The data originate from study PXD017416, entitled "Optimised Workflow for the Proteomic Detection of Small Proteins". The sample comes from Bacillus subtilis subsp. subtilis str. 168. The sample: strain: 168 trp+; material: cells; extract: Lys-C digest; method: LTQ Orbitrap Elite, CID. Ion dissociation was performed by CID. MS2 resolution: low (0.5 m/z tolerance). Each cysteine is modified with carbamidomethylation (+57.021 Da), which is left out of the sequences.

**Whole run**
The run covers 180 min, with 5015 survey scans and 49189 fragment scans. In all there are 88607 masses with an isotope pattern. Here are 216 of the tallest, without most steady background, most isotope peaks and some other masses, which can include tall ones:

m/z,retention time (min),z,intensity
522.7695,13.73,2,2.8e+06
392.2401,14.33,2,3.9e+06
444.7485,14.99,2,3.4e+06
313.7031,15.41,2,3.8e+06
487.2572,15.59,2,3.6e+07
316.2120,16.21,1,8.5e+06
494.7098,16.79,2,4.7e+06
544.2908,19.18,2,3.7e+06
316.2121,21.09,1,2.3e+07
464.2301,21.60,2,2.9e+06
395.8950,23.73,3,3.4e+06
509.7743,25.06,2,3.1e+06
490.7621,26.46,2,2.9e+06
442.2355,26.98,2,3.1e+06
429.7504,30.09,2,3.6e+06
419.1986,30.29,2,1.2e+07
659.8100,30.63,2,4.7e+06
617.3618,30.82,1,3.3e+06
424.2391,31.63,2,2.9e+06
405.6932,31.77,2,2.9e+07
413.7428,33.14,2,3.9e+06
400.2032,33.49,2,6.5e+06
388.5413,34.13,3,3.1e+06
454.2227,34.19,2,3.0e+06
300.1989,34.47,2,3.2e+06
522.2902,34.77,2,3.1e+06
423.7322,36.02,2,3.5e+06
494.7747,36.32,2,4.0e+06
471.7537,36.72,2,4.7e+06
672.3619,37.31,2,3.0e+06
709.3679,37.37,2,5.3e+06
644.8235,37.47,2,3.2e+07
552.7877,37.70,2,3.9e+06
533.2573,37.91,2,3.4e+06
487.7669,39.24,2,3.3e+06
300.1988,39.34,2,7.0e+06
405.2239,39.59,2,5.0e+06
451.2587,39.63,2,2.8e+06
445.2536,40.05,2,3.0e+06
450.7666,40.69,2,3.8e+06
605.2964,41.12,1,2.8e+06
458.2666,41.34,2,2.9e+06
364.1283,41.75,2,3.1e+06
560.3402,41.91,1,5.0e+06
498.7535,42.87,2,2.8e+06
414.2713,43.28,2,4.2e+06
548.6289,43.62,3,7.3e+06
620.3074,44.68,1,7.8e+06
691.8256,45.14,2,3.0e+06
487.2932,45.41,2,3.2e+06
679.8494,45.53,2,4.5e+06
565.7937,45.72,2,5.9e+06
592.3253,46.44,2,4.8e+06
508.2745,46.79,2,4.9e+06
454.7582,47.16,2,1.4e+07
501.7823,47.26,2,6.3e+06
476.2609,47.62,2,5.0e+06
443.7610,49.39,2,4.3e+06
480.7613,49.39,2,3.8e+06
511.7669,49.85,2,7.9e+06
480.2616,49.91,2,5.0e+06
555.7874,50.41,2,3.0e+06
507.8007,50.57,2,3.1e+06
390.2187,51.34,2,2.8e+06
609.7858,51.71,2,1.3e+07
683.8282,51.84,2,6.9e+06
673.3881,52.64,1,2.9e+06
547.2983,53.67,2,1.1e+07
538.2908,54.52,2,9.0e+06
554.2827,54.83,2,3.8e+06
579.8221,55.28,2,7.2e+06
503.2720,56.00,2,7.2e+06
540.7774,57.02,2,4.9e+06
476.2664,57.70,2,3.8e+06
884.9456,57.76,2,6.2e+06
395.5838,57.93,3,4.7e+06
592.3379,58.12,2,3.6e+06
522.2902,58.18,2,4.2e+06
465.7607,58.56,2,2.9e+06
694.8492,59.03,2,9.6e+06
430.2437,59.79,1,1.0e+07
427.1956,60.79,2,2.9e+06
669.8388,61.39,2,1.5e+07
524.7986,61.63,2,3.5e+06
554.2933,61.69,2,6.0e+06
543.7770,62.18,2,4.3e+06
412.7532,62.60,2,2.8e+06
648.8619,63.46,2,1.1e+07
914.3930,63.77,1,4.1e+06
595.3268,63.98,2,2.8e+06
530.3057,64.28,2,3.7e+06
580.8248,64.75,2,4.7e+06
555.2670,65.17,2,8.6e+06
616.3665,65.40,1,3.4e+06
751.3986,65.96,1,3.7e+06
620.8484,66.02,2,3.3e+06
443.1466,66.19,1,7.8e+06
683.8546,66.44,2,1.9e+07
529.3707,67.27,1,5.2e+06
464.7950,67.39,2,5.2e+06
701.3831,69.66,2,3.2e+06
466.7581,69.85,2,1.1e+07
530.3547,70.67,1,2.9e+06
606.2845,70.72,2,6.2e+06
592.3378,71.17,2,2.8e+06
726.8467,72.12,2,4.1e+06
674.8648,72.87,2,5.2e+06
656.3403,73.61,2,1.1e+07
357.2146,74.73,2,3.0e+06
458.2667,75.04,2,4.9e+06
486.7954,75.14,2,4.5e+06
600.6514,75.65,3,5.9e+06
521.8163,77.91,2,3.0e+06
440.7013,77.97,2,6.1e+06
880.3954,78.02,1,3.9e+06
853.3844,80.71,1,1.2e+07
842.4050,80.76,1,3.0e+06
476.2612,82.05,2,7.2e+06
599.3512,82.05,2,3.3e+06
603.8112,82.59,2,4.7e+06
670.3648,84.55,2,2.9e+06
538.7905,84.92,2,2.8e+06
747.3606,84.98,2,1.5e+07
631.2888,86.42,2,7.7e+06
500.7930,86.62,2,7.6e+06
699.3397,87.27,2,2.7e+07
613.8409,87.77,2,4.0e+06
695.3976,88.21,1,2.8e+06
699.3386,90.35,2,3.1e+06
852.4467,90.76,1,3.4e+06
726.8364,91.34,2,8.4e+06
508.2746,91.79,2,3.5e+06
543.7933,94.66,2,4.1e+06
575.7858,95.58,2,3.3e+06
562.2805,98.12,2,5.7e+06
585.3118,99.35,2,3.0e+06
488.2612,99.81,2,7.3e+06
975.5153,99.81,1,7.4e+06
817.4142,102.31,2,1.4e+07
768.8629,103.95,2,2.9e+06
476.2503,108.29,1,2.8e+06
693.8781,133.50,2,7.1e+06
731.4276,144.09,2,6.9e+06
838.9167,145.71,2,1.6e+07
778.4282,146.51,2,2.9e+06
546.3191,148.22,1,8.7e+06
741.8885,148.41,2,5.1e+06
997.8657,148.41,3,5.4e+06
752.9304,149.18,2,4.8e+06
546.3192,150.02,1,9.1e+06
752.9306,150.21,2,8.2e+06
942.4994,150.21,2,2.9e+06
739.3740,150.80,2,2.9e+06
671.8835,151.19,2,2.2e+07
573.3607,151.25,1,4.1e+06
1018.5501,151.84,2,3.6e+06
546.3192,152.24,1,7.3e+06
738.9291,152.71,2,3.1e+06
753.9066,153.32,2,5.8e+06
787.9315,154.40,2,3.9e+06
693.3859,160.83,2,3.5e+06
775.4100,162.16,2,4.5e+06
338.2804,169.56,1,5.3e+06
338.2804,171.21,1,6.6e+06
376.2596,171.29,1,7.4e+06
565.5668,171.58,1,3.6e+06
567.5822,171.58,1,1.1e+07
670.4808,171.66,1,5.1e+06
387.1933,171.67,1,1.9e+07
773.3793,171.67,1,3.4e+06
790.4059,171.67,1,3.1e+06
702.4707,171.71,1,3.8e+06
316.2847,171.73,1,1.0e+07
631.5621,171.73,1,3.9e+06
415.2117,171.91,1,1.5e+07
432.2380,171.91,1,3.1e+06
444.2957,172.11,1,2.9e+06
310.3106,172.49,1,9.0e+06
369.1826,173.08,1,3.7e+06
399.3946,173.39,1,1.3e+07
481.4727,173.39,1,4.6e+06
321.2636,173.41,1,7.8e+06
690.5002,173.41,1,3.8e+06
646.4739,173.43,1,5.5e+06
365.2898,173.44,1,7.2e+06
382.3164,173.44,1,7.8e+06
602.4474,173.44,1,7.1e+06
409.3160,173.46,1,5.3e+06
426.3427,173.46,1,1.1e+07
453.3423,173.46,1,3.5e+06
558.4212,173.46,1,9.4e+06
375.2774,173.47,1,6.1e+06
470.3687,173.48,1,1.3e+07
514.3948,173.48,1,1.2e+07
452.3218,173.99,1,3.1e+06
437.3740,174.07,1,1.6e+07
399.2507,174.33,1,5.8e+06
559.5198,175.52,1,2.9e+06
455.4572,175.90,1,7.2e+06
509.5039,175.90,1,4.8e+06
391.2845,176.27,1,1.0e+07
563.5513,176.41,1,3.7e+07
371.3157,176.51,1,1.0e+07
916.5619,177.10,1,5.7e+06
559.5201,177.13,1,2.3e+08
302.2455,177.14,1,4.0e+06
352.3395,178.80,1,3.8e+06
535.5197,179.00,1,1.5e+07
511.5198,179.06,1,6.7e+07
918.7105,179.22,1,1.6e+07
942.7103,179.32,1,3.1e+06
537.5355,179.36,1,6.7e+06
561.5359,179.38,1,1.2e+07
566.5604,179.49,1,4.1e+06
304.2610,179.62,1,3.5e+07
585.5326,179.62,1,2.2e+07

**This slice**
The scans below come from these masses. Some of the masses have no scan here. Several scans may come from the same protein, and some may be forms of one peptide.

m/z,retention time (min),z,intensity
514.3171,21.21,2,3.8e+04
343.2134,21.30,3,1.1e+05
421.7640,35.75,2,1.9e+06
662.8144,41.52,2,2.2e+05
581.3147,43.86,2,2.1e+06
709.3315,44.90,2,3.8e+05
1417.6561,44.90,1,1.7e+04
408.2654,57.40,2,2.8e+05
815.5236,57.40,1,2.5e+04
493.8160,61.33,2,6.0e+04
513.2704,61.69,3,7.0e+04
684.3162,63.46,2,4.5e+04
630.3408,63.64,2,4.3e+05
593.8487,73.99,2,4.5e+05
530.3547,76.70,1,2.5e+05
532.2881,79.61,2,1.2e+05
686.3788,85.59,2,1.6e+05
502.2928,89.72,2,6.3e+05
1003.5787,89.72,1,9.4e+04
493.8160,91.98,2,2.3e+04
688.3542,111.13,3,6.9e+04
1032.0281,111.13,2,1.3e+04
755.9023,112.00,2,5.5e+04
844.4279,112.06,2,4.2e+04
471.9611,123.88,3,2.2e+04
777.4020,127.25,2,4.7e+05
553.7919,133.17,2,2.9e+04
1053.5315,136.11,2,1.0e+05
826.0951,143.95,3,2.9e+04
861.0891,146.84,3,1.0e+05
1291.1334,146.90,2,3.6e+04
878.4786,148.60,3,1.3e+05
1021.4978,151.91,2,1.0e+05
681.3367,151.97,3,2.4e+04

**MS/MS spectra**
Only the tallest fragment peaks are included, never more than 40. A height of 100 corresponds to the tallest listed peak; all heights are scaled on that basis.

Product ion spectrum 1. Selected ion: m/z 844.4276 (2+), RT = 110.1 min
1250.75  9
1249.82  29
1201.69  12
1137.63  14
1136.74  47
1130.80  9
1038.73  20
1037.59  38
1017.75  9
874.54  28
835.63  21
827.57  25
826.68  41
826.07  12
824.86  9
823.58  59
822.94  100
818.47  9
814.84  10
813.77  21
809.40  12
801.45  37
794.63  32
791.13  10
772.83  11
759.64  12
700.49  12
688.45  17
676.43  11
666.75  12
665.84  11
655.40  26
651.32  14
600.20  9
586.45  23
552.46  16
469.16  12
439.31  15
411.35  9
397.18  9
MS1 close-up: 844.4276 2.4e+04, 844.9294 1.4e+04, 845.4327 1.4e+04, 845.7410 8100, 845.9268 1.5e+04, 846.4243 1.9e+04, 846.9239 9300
Fragment assignments:
688.45 y6
759.64 y7 +A
874.54 y8 +D
1037.59 y9 +Y
1136.74 y10 +V
1249.82 y11 +I
794.63 y14++ +PQI
439.31 b4
552.46 b5 +I
1201.69 b11-NH3
411.35 a4
835.63 p-H2O++
1038.73 y9 iso1
1137.63 y10 iso1
1250.75 y11 iso1
Ranking:
  (+43.01)-GPQIIVYDASMVSHK (confidence 80%)
Source protein: Putative aminopeptidase YsdC (ysdC, P94521), if the peptide is right

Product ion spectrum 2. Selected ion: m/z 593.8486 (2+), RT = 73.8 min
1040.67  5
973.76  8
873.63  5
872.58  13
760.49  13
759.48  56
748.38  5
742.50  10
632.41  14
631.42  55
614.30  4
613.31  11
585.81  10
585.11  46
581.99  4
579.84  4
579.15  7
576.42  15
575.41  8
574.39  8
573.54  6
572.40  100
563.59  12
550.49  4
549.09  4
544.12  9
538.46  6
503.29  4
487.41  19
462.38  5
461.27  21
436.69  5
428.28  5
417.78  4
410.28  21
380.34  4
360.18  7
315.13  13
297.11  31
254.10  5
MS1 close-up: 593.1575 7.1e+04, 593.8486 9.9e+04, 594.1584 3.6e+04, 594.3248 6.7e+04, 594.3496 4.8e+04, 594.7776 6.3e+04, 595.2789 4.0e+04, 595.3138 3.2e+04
Fragment assignments:
360.18 y3 +GRK
461.27 y4 +T
574.39 y5 +I
631.42 y6 +G
759.48 y7 +Q
380.34 y7++
872.58 y8 +I
436.69 y8++
487.41 y9++ +T
544.12 y10++ +L
315.13 b3 +(+43.01)-GLT
428.28 b4 +I
613.31 b6 +QG
1040.67 b10
742.50 y7-NH3
297.11 b3-H2O
410.28 b4-H2O
538.46 b5-H2O
585.11 p-H2O++
585.81 p-NH3++
462.38 y4 iso1
632.41 y6 iso1
760.49 y7 iso1
873.63 y8 iso1
Ranking:
  (+43.01)-GLTIQGITGRK (confidence 85%)
Source protein: L-threonine 3-dehydrogenase (tdh, O31776)

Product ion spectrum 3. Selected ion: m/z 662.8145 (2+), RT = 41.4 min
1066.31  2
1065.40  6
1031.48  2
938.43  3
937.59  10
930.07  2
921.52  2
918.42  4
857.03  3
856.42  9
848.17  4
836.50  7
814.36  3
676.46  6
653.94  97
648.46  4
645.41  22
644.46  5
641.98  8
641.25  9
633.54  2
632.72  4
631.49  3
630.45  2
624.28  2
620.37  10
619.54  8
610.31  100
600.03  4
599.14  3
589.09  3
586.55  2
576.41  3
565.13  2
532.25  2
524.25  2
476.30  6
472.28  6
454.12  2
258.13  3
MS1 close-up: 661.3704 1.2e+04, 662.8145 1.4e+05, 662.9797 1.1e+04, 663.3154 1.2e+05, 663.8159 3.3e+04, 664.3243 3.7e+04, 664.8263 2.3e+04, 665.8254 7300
Fragment assignments:
476.30 y4
676.46 y6 +TV
836.50 y7 +C
937.59 y8 +T
258.13 y2-H2O
472.28 b5-NH3
918.42 b9-H2O
1031.48 b10-H2O
653.94 p-H2O++
938.43 y8 iso1
Ranking:
  QMGATCTVSIEK (confidence 99%)
Source protein: L-threonine 3-dehydrogenase (tdh, O31776)

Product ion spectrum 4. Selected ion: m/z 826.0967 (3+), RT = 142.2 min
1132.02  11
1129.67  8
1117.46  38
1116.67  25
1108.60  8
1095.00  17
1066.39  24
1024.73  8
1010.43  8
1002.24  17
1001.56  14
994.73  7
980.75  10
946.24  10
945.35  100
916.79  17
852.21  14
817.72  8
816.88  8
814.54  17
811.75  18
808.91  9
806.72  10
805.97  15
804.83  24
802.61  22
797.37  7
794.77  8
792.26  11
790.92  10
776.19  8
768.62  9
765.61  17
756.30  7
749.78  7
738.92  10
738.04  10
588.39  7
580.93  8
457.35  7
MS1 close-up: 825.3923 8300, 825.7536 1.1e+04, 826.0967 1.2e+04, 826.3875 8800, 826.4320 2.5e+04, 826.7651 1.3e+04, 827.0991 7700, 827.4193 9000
Fragment assignments:
580.93 y9++
738.04 y12++ +NAE
802.61 y13++ +E
852.21 y14++ +V
916.79 y15++ +E
945.35 y16++ +G
1001.56 y17++ +I
1066.39 y18++ +E
588.39 b5
457.35 b4-H2O
756.30 b7-H2O
1116.67 y19++ or b10
Ranking:
  MLTEIGEVENAEPYIRAK(+43.01)LEK (confidence 25%)
Source protein: Citrate synthase 2 (citZ, P39120), if the peptide is right

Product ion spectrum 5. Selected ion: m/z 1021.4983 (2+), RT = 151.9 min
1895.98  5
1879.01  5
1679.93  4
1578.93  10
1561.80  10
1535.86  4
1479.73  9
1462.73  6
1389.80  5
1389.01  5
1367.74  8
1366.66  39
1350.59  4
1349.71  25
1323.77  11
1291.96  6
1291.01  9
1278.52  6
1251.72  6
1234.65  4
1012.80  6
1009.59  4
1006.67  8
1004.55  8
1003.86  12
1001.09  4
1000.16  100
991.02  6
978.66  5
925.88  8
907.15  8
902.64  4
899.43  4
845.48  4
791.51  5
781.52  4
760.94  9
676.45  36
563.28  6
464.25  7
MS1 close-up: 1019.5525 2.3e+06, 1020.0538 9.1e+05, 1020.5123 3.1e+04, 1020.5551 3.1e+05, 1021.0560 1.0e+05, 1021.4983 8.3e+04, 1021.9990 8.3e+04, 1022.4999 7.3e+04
Fragment assignments:
464.25 y4
563.28 y5 +V
676.45 y6 +I
791.51 y7 +D
1389.80 y12
760.94 y13++ +M
907.15 y15++ +YE
1009.59 b7
1251.72 b9 +IE
1366.66 b10 +D
1479.73 b11 +I
1578.93 b12 +V
1679.93 b13 +T
1895.98 b15 +SE
1234.65 b9-NH3
1349.71 b10-NH3
1462.73 b11-NH3
1561.80 b12-NH3
1879.01 b15-NH3
1350.59 b10-NH3 iso1
1367.74 b10 iso1
Ranking:
  (+43.01)-WYEMSIRIEDIVTSEK (confidence 85%)
Source protein: Citrate synthase 2 (citZ, P39120)

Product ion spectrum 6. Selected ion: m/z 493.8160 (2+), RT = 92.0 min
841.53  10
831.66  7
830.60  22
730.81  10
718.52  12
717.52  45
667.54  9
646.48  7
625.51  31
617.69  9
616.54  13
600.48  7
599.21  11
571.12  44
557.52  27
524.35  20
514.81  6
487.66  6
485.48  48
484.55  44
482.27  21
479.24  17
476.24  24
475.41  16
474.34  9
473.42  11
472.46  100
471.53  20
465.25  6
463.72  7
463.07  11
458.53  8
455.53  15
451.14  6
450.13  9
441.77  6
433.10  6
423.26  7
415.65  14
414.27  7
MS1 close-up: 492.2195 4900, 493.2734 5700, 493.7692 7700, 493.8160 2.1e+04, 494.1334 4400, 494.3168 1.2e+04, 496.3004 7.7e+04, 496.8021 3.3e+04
Fragment assignments:
616.54 y5
717.52 y6 +T
830.60 y7 +I
599.21 b5
482.27 b4-H2O
484.55 p-H2O++
718.52 y6 iso1
831.66 y7 iso1
Ranking:
  (+43.01)-LITEVIKK (confidence 85%)
Source protein: Putative aminopeptidase YsdC (ysdC, P94521)

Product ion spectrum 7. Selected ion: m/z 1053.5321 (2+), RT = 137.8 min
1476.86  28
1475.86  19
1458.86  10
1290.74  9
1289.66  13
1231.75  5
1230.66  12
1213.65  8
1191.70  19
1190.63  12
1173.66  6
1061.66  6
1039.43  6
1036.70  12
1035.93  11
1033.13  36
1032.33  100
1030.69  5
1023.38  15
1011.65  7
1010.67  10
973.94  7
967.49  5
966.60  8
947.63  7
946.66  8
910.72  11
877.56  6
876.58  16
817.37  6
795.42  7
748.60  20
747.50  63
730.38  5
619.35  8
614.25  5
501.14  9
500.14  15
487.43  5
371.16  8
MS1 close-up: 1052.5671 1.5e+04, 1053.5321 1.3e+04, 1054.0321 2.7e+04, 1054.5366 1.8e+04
Fragment assignments:
487.43 y4
747.50 y6 +PY
876.58 y7 +E
947.63 y8 +A
1061.66 y9 +N
1190.63 y10 +E
1289.66 y11 +V
1475.86 y13 +GE
966.60 y17++
817.37 b7
1230.66 b11
1173.66 y10-NH3
1458.86 y13-NH3
371.16 b3-H2O
500.14 b4-H2O
614.25 b5-NH3
1213.65 b11-NH3
748.60 y6 iso1
877.56 y7 iso1
1231.75 b11 iso1
1290.74 y11 iso1
Ranking:
  (+43.01)-MLTEIGEVENAEPYIRAK (confidence 85%)
Source protein: Citrate synthase 2 (citZ, P39120)

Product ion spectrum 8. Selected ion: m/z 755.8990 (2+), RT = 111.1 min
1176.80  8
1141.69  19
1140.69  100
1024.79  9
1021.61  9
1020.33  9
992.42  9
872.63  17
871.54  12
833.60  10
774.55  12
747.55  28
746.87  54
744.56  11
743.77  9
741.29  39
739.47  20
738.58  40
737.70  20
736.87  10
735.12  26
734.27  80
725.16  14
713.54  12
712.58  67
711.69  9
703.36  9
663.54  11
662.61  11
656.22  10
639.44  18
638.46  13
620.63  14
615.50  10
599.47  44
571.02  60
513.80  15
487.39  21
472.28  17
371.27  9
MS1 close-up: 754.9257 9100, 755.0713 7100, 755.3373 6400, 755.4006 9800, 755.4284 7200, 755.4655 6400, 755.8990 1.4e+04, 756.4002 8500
Fragment assignments:
1140.69 y9
571.02 y9++
620.63 y10++ +V
371.27 b4
725.16 b7 +PQE
656.22 y11++ or y5-NH3
746.87 p-H2O++
1141.69 y9 iso1
Ranking:
  EAAVPQEIIEHFK (confidence 90%)
Source protein: Citrate synthase 2 (citZ, P39120)

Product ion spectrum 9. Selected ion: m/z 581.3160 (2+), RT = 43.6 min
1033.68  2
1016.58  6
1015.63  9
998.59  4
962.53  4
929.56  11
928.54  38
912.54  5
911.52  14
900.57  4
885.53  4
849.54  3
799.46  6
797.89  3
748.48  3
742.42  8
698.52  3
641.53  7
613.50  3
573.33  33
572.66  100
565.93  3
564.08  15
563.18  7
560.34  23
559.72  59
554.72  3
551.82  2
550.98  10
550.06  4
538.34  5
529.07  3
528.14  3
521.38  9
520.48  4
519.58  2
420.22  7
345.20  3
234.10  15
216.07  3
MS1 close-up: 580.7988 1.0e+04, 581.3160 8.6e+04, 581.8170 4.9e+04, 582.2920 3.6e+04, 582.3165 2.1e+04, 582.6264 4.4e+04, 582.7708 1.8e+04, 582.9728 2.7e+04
Fragment assignments:
234.10 y2 +SK
420.22 y4 +GE
521.38 y5 +T
748.48 y7 +NL
849.54 y8 +T
962.53 y9 +L
641.53 b5
742.42 b6 +T
799.46 b7 +G
928.54 b8 +E
1015.63 b9 +S
216.07 y2-H2O
345.20 y3-H2O
911.52 b8-NH3
998.59 b9-NH3
900.57 a8
572.66 p-H2O++
912.54 b8-NH3 iso1
929.56 b8 iso1
1016.58 b9 iso1
Ranking:
  (+43.01)-RLTNLTGESK (confidence 90%)
Source protein: Citrate synthase 2 (citZ, P39120)

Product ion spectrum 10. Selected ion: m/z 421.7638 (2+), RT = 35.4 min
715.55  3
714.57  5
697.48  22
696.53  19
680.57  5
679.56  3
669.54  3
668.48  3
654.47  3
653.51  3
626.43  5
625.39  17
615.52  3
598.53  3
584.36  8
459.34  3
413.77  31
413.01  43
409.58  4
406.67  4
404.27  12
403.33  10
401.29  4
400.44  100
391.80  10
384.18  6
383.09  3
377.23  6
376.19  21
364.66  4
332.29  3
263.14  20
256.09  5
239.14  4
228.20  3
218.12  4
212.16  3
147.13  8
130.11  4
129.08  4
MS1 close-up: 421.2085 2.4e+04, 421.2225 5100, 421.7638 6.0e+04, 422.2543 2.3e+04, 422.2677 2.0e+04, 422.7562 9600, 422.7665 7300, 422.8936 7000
Fragment assignments:
147.13 y1 +K
218.12 y2 +A
459.34 y4 +LQ
615.52 y5 +R
228.20 b2 +(+43.01)-AI
384.18 b3 +R
625.39 b5 +LQ
696.53 b6 +A
129.08 y1-H2O
668.48 a6
413.01 p-H2O++
626.43 b5 iso1
Ranking:
  (+43.01)-AIRLQAK (confidence 85%)
Source protein: Citrate synthase 2 (citZ, P39120) (or a close relative)

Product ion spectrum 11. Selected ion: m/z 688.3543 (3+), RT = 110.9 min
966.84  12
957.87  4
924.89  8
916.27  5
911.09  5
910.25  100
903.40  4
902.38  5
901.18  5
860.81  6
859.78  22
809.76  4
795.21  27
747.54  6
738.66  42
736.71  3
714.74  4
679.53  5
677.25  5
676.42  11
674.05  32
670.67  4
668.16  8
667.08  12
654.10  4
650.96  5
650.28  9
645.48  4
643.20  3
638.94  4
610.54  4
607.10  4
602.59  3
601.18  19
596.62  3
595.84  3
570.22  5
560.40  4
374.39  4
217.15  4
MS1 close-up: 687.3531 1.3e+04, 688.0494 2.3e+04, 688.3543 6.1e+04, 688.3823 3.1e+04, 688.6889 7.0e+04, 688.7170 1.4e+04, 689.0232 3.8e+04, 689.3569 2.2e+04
Fragment assignments:
747.54 y6
595.84 y10++
738.66 y13++ +GEV
795.21 y14++ +I
859.78 y15++ +E
910.25 y16++ +T
966.84 y17++ +L
601.18 y16-H2O+++
217.15 a2
Ranking:
  MLTEIGEVENAEPYIRAK (confidence 99%)
Source protein: Citrate synthase 2 (citZ, P39120)

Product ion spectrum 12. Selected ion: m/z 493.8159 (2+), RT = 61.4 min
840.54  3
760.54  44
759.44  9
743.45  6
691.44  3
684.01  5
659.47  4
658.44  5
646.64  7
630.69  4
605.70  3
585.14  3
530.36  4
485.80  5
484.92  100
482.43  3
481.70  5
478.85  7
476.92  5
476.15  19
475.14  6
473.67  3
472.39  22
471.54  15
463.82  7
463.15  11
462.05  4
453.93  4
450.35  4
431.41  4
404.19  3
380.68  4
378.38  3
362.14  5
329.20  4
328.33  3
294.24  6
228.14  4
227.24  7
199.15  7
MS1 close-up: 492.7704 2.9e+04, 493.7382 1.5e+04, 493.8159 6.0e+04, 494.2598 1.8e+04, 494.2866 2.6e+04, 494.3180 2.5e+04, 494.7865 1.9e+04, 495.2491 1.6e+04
Fragment assignments:
431.41 y3 +IK(+43.01)K
530.36 y4 +V
760.54 y6 +TE
227.24 b2 +LI
328.33 b3 +T
840.54 b7
743.45 y6-NH3
199.15 a2
484.92 p-H2O++
Ranking:
  LITEVIK(+43.01)K (confidence 85%)
Source protein: Putative aminopeptidase YsdC (ysdC, P94521)

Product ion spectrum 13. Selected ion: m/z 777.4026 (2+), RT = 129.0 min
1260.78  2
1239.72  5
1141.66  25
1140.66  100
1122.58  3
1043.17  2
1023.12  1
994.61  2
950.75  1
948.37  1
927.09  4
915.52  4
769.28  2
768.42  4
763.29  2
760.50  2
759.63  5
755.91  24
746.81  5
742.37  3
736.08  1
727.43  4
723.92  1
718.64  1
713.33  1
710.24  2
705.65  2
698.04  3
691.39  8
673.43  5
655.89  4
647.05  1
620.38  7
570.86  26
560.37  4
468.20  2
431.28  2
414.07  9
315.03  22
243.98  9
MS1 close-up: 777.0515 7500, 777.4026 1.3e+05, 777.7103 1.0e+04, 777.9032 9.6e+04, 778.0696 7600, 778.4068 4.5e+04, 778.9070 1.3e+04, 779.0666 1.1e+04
Relative to scan 8, the neutral mass is about 43.01 Da heavier. The peaks in common include scan 8's y9, y9++ and y10++. Shifted by that mass: that scan's b4 to 414.07.
Fragment assignments:
431.28 y3 +HFK
560.37 y4 +E
673.43 y5 +I
915.52 y7 +EI
1140.66 y9 +PQ
570.86 y9++
1239.72 y10 +V
620.38 y10++
655.89 y11++ +A
691.39 y12++ +A
243.98 b2 +(+43.01)-EA
315.03 b3 +A
414.07 b4 +V
994.61 b9
1122.58 y9-H2O
1141.66 y9 iso1
Ranking:
  (+43.01)-EAAVPQEIIEHFK (confidence 90%)
Source protein: Citrate synthase 2 (citZ, P39120)

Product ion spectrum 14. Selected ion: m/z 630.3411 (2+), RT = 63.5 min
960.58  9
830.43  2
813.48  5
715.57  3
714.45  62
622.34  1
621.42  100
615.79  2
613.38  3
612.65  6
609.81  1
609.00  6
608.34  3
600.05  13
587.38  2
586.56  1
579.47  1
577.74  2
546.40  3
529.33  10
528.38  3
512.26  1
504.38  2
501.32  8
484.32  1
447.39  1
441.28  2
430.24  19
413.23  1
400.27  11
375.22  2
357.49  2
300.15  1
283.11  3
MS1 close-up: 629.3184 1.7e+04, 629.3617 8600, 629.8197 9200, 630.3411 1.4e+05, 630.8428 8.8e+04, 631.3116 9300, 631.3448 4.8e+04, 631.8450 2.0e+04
Fragment assignments:
375.22 y3 +ERA
504.38 y4 +E
714.45 y6 +PI
813.48 y7 +V
960.58 y8 +F
546.40 b4
283.11 b2-NH3
430.24 b3-NH3
528.38 b4-H2O
529.33 b4-NH3
621.42 p-H2O++
715.57 y6 iso1
Ranking:
  QK(+43.01)FVPIEERA (confidence 50%)
  (+43.01)-QKFVPIEERA (confidence 35%)
Source protein: Citrate synthase 2 (citZ, P39120)

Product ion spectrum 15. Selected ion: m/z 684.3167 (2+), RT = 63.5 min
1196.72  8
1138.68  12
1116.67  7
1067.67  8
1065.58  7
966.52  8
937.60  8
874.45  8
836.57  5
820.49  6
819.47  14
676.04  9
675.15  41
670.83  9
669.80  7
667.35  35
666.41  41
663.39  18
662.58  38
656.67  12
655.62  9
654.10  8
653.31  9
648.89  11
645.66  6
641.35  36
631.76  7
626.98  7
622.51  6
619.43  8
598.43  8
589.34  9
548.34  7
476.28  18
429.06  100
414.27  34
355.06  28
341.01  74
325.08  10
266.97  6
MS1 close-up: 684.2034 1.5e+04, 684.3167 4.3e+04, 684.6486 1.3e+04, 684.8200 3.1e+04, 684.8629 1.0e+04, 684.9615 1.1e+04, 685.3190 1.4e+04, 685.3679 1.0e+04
Compared with scan 3, this peptide measures about 43.00 Da heavier. The peaks in common include scan 3's y4, y7 and y8.
Fragment assignments:
476.28 y4
836.57 y7 +CTV
937.60 y8 +T
1065.58 y10 +GA
1196.72 y11 +M
819.47 y7-NH3
414.27 b4-NH3
874.45 b8-H2O
675.15 p-H2O++
820.49 y7-NH3 iso1
Ranking:
  (+43.01)-QMGATCTVSIEK (confidence 85%)
Source protein: L-threonine 3-dehydrogenase (tdh, O31776)

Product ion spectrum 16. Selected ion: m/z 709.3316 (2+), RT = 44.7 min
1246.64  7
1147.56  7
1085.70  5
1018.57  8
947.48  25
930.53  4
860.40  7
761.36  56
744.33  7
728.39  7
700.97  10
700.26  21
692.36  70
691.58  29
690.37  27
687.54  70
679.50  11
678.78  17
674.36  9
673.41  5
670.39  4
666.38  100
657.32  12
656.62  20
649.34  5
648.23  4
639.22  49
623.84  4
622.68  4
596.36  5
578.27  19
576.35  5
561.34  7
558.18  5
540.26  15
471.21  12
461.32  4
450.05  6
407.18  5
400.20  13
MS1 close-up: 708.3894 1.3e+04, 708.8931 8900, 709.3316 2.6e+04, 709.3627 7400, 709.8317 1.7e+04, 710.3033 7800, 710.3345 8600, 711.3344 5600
Fragment assignments:
576.35 y5
690.37 y6 +N
761.36 y7 +A
860.40 y8 +V
947.48 y9 +S
1018.57 y10 +A
1147.56 y11 +E
1246.64 y12 +V
400.20 b3 +(+43.01)-QVE
471.21 b4 +A
657.32 b6 +SV
728.39 b7 +A
1085.70 b10 +NNE
673.41 y6-NH3
744.33 y7-NH3
930.53 y9-NH3
540.26 b5-H2O
700.26 p-H2O++
Ranking:
  (+43.01)-QVEASVANNEADK (confidence 90%)
Source protein: Small ribosomal subunit protein bS20 (rpsT, P21477)

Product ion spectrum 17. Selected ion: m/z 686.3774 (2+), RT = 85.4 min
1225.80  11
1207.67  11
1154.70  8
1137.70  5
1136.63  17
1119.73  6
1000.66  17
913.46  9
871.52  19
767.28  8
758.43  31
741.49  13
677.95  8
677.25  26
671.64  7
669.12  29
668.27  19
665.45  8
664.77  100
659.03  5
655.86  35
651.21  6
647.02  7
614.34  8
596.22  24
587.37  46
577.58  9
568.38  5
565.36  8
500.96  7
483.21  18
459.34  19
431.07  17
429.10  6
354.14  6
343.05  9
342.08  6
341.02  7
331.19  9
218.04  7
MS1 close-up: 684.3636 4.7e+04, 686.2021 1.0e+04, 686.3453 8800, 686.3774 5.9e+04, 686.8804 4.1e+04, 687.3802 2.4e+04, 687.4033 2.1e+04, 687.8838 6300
Fragment assignments:
218.04 y2 +AK
331.19 y3 +L
459.34 y4 +Q
587.37 y5 +Q
758.43 y6 +K(+43.01)
871.52 y7 +L
1000.66 y8 +E
500.96 y8++
565.36 y9++ +E
614.34 b5
913.46 b7 +K(+43.01)Q
1154.70 b9 +QL
1225.80 b10 +A
741.49 y6-NH3
354.14 b3-H2O
483.21 b4-H2O
596.22 b5-H2O
1136.63 b9-H2O
1207.67 b10-H2O
677.25 p-H2O++
Ranking:
  ELEELK(+43.01)QQLAK (confidence 90%)
Source protein: Citrate synthase 2 (citZ, P39120)

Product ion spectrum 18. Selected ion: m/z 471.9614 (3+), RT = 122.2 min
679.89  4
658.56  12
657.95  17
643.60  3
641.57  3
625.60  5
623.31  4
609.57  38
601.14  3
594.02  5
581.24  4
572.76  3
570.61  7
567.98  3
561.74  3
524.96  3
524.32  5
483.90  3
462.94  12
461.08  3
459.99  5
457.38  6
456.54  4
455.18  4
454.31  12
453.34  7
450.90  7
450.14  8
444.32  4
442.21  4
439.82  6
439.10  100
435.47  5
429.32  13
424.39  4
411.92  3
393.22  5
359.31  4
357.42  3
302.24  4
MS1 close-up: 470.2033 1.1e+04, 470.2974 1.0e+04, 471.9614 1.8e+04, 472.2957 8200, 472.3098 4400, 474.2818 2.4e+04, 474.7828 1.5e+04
Fragment assignments:
609.57 y11++
657.95 y12++ +P
439.10 y12+++ or y7++
Ranking:
  VPGLVAAFSRIRK (confidence 98%)
Source protein: Citrate synthase 2 (citZ, P39120)

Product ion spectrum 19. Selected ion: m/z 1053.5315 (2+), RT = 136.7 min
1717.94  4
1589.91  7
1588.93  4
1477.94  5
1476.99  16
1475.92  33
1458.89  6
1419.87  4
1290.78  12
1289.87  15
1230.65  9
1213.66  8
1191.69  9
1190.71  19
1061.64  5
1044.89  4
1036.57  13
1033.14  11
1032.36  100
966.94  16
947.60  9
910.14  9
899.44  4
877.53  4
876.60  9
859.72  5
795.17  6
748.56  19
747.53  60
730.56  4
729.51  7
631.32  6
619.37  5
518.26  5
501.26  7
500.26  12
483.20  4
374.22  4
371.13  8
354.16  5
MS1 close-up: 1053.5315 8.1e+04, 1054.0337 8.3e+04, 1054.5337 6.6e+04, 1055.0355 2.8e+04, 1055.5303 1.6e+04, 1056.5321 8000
The same precursor as scan 7. The peaks in common include scan 7's y6, y7, y8, y9, y10, y11, y13 and y17++.
Fragment assignments:
374.22 y3 +RAK
747.53 y6 +PYI
876.60 y7 +E
947.60 y8 +A
1061.64 y9 +N
1190.71 y10 +E
1289.87 y11 +V
1475.92 y13 +GE
1588.93 y14 +I
795.17 y14++
1717.94 y15 +E
910.14 y16++ +T
966.94 y17++ +L
518.26 b4
631.32 b5 +I
1230.65 b11
1458.89 y13-NH3
371.13 b3-H2O
500.26 b4-H2O
1213.66 b11-NH3
748.56 y6 iso1
877.53 y7 iso1
1191.69 y10 iso1
1290.78 y11 iso1
1476.99 y13 iso1
Ranking:
  (+43.01)-MLTEIGEVENAEPYIRAK (confidence 85%)
Source protein: Citrate synthase 2 (citZ, P39120)

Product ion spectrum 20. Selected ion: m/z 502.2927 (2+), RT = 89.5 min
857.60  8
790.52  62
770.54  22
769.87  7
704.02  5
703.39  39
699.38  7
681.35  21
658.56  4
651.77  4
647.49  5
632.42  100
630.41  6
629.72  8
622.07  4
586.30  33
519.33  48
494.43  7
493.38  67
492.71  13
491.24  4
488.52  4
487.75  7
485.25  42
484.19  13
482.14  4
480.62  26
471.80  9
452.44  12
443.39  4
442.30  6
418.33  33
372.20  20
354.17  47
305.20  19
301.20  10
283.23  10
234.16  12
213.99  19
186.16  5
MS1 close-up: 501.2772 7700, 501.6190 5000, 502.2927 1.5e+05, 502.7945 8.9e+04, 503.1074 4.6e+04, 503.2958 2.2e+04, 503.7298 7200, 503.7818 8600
Fragment assignments:
418.33 y4
519.33 y5 +T
632.42 y6 +L
703.39 y7 +A
301.20 b3 +AKT
372.20 b4 +A
485.25 b5 +L
586.30 b6 +T
857.60 b9 +EAA
283.23 b3-H2O
354.17 b4-H2O
493.38 p-H2O++
Ranking:
  AKTALTEAAK (confidence 99%)
Source protein: Small ribosomal subunit protein bS20 (rpsT, P21477)

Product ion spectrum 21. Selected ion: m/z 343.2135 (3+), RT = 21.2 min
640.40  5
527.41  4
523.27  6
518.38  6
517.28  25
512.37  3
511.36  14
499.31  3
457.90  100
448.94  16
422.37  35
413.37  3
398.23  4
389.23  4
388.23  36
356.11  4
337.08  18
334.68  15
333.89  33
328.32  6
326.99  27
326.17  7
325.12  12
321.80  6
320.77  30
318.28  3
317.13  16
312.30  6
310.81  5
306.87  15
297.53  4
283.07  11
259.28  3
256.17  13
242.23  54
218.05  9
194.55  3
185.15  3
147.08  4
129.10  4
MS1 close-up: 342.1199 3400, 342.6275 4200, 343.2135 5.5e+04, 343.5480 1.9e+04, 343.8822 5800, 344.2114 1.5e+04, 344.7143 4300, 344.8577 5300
Fragment assignments:
147.08 y1 +K
218.05 y2 +A
317.13 y3 +V
388.23 y4 +A
517.28 y5 +E
259.28 y5++
422.37 y8++ +RAV
457.90 y9++ +A
185.15 b2 +LA
511.36 b5 +RAV
256.17 b5++
640.40 b6 +E
320.77 b6++
356.11 b7++ +A
129.10 y1-H2O
499.31 y5-H2O
448.94 y9-H2O++
389.23 y4 iso1
512.37 b5 iso1
518.38 y5 iso1
Ranking:
  LARAVEAVAK (confidence 99%)
Source protein: GTP cyclohydrolase 1 (folE, P19465)

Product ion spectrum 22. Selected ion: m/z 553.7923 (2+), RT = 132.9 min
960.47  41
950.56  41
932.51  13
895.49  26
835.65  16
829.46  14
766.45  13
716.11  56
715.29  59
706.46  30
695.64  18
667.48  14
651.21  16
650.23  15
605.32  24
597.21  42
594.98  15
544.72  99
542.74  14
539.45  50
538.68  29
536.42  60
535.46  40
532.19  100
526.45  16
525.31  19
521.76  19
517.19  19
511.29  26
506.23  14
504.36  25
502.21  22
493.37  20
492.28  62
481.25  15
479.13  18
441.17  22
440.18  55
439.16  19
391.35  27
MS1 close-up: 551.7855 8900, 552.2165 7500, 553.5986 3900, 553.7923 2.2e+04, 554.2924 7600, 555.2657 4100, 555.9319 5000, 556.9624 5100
Fragment assignments:
391.35 y3 +MLK
492.28 y4 +T
605.32 y5 +L
706.46 y6 +T
950.56 y8 +DE
502.21 b4
960.47 b8
829.46 b7-H2O
932.51 y8-H2O or a8
544.72 p-H2O++
493.37 y4 iso1
Ranking:
  (+43.01)-LDETLTMLK (confidence 85%)
Source protein: Putative aminopeptidase YsdC (ysdC, P94521)

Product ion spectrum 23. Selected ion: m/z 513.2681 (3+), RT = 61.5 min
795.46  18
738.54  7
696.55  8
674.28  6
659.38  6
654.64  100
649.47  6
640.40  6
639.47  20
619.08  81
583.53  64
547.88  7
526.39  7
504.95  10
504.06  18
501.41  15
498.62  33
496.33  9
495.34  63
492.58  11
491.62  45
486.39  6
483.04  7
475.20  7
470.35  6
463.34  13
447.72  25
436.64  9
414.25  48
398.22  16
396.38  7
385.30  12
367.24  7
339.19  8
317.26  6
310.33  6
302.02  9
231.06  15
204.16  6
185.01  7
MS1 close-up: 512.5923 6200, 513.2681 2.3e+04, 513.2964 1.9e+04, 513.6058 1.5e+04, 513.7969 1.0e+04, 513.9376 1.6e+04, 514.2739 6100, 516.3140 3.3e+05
Fragment assignments:
526.39 y4
639.47 y5 +L
738.54 y6 +V
547.88 y9++ +RAE
583.53 y10++ +A
619.08 y11++ +A
654.64 y12++ +A
436.64 y12+++
231.06 b2 +DD
302.02 b3 +A
696.55 b13++
640.40 y5 iso1
Ranking:
  DDAAARAEVLEHIK (confidence 99%)
Source protein: GTP cyclohydrolase 1 (folE, P19465)

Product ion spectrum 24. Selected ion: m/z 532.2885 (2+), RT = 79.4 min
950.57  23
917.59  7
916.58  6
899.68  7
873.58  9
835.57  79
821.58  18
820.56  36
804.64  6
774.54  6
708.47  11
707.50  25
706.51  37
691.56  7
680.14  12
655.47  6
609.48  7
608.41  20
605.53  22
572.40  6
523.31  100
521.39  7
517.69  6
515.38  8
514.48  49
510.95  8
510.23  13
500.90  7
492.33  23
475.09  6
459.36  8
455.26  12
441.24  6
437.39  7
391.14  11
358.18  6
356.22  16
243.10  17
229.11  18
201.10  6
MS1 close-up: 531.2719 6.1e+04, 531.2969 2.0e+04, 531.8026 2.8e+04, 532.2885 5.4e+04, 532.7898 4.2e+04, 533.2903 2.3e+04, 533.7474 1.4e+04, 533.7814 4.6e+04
Relative to scan 22, this peptide measures about 43.01 Da lighter. The peaks in common include that scan's y4, y5, y6 and y8. Moved by the same mass: that scan's b4 to 459.36, b8 to 917.59.
Fragment assignments:
492.33 y4
605.53 y5 +L
706.51 y6 +T
835.57 y7 +E
950.57 y8 +D
229.11 b2 +LD
358.18 b3 +E
459.36 b4 +T
572.40 b5 +L
804.64 b7 +TM
917.59 b8 +L
441.24 b4-H2O
655.47 b6-H2O
899.68 b8-H2O
201.10 a2
523.31 p-H2O++
Ranking:
  LDETLTMLK (confidence 99%)
Source protein: Putative aminopeptidase YsdC (ysdC, P94521)

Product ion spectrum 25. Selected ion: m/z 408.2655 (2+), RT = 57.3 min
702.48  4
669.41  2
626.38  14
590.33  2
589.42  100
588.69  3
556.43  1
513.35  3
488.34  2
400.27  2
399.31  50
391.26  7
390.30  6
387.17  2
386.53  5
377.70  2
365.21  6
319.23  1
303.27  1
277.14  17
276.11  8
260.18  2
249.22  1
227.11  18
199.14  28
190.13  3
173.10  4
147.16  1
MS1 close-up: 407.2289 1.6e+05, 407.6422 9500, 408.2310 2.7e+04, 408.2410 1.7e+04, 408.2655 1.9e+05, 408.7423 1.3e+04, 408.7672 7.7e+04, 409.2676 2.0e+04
Compared with scan 12, this peptide measures about 171.10 Da lighter. Shared peaks include scan 12's b2. Moved by the same mass: that scan's b7 to 669.41 (b6 here), y3 to 260.18 (y2 here), y6 to 589.42 (y5 here).
Fragment assignments:
147.16 y1 +K
260.18 y2 +I
589.42 y5 +TEV
702.48 y6 +I
227.11 b2 +LI
669.41 b6
199.14 a2
399.31 p-H2O++
590.33 y5 iso1
Ranking:
  LITEVIK (confidence 95%)
Source protein: Putative aminopeptidase YsdC (ysdC, P94521)

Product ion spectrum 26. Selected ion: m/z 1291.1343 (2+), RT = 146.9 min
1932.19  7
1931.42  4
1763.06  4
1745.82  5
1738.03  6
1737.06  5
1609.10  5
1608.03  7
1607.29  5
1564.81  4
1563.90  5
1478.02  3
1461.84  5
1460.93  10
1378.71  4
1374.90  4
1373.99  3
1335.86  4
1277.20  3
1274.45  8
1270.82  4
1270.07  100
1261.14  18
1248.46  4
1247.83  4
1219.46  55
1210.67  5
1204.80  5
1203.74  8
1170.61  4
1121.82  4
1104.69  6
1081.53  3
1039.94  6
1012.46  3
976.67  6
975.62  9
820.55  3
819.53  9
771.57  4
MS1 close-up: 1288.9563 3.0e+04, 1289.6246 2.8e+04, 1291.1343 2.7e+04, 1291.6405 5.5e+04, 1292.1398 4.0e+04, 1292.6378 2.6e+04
Fragment assignments:
819.53 y8
975.62 y10 +GV
1104.69 y11 +E
1203.74 y12 +V
1373.99 y14 +GI
1460.93 y15 +S
1608.03 y16 +F
1737.06 y17 +E
1170.61 y22++
1219.46 y23++ +P
1378.71 b12
1763.06 b16
820.55 y8 iso1
976.67 y10 iso1
1204.80 y12 iso1
1461.84 y15 iso1
1609.10 y16 iso1
1738.03 y17 iso1
Ranking:
  (+43.01)-TPYVFGHEFSGIVEGVGENVSSVK (confidence 85%)
Source protein: L-threonine 3-dehydrogenase (tdh, O31776)

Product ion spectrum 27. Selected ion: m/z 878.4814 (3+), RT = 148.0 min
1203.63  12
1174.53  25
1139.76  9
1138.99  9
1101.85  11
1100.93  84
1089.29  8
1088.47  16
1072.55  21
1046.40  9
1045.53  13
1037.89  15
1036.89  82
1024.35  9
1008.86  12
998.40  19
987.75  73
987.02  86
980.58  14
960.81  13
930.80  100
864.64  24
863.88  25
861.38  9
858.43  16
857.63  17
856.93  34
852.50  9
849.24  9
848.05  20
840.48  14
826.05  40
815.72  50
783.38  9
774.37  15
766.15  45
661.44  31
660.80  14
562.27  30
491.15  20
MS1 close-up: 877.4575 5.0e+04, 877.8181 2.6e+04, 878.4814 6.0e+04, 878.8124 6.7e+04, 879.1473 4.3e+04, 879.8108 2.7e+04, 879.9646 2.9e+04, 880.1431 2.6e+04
Fragment assignments:
766.15 y13++
815.72 y14++ +V
930.80 y16++ +TE
987.02 y17++ +L
1036.89 y18++ +V
1100.93 y20++ +GA
1174.53 y21++ +F
783.38 y21+++
826.05 y23+++ +GA
491.15 b5
562.27 b6 +A
661.44 b7 +V
774.37 b8 +L
1072.55 y19++ or b20-H2O++
Ranking:
  (+43.01)-DGAFGAVLTEVPIPEIDKHEVLIK (confidence 40%)
Source protein: L-threonine 3-dehydrogenase (tdh, O31776), if the peptide is right

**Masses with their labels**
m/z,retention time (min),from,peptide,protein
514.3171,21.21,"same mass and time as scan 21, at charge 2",LARAVEAVAK,folE
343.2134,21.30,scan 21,LARAVEAVAK,folE
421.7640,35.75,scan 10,(+43.01)-AIRLQAK,citZ (or a close relative)
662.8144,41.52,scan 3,QMGATCTVSIEK,tdh
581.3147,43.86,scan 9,(+43.01)-RLTNLTGESK,citZ
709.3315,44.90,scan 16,(+43.01)-QVEASVANNEADK,rpsT
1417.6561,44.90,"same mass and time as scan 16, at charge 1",(+43.01)-QVEASVANNEADK,rpsT
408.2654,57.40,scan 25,LITEVIK,ysdC
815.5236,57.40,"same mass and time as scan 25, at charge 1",LITEVIK,ysdC
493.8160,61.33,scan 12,LITEVIK(+43.01)K,ysdC
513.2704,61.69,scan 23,DDAAARAEVLEHIK,folE
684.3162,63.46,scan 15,(+43.01)-QMGATCTVSIEK,tdh
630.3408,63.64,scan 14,QK(+43.01)FVPIEERA (site uncertain),citZ
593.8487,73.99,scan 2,(+43.01)-GLTIQGITGRK,tdh
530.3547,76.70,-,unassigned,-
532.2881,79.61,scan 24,LDETLTMLK,ysdC
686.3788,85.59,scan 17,ELEELK(+43.01)QQLAK,citZ
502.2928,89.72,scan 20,AKTALTEAAK,rpsT
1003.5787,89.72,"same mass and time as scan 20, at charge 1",AKTALTEAAK,rpsT
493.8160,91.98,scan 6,(+43.01)-LITEVIKK,ysdC
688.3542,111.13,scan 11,MLTEIGEVENAEPYIRAK,citZ
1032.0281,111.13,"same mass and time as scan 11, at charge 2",MLTEIGEVENAEPYIRAK,citZ
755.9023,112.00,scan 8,EAAVPQEIIEHFK,citZ
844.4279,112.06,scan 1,(+43.01)-GPQIIVYDASMVSHK (uncertain),"ysdC, if the peptide is right"
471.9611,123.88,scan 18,VPGLVAAFSRIRK,citZ
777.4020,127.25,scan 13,(+43.01)-EAAVPQEIIEHFK,citZ
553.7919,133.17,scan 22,(+43.01)-LDETLTMLK,ysdC
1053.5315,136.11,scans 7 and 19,(+43.01)-MLTEIGEVENAEPYIRAK,citZ
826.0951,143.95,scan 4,MLTEIGEVENAEPYIRAK(+43.01)LEK (only a guess),"citZ, if the peptide is right"
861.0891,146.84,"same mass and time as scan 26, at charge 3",(+43.01)-TPYVFGHEFSGIVEGVGENVSSVK,tdh
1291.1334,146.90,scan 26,(+43.01)-TPYVFGHEFSGIVEGVGENVSSVK,tdh
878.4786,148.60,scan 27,(+43.01)-DGAFGAVLTEVPIPEIDKHEVLIK (only a guess),"tdh, if the peptide is right"
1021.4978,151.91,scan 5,(+43.01)-WYEMSIRIEDIVTSEK,citZ
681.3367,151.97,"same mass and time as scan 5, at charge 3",(+43.01)-WYEMSIRIEDIVTSEK,citZ

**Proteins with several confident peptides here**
- Scans 2, 3, 15 and 26: 3 peptides of L-threonine 3-dehydrogenase (tdh, O31776). These scans cover residues 62-85, 211-222 and 286-296 of its 347 residues. Scan 27 may belong here too.
- Scans 5, 7, 8, 9, 10, 11, 13, 14, 17, 18 and 19: 8 peptides of Citrate synthase 2 (citZ, P39120). These scans cover residues 58-81, 120-139, 228-245, 276-301 and 363-372 of its 372 residues. 1 of the peptides could also come from a close relative. Scan 4 may belong here too.
- Scans 6, 12, 22, 24 and 25: 3 peptides of Putative aminopeptidase YsdC (ysdC, P94521). These scans cover residues 4-12 and 342-349 of its 361 residues. Scan 1 may belong here too.
- Scans 16 and 20: 2 peptides of Small ribosomal subunit protein bS20 (rpsT, P21477). These scans cover residues 34-56 of its 88 residues.
- Scans 21 and 23: 2 peptides of GTP cyclohydrolase 1 (folE, P19465). These scans cover residues 106-115 and 174-187 of its 190 residues.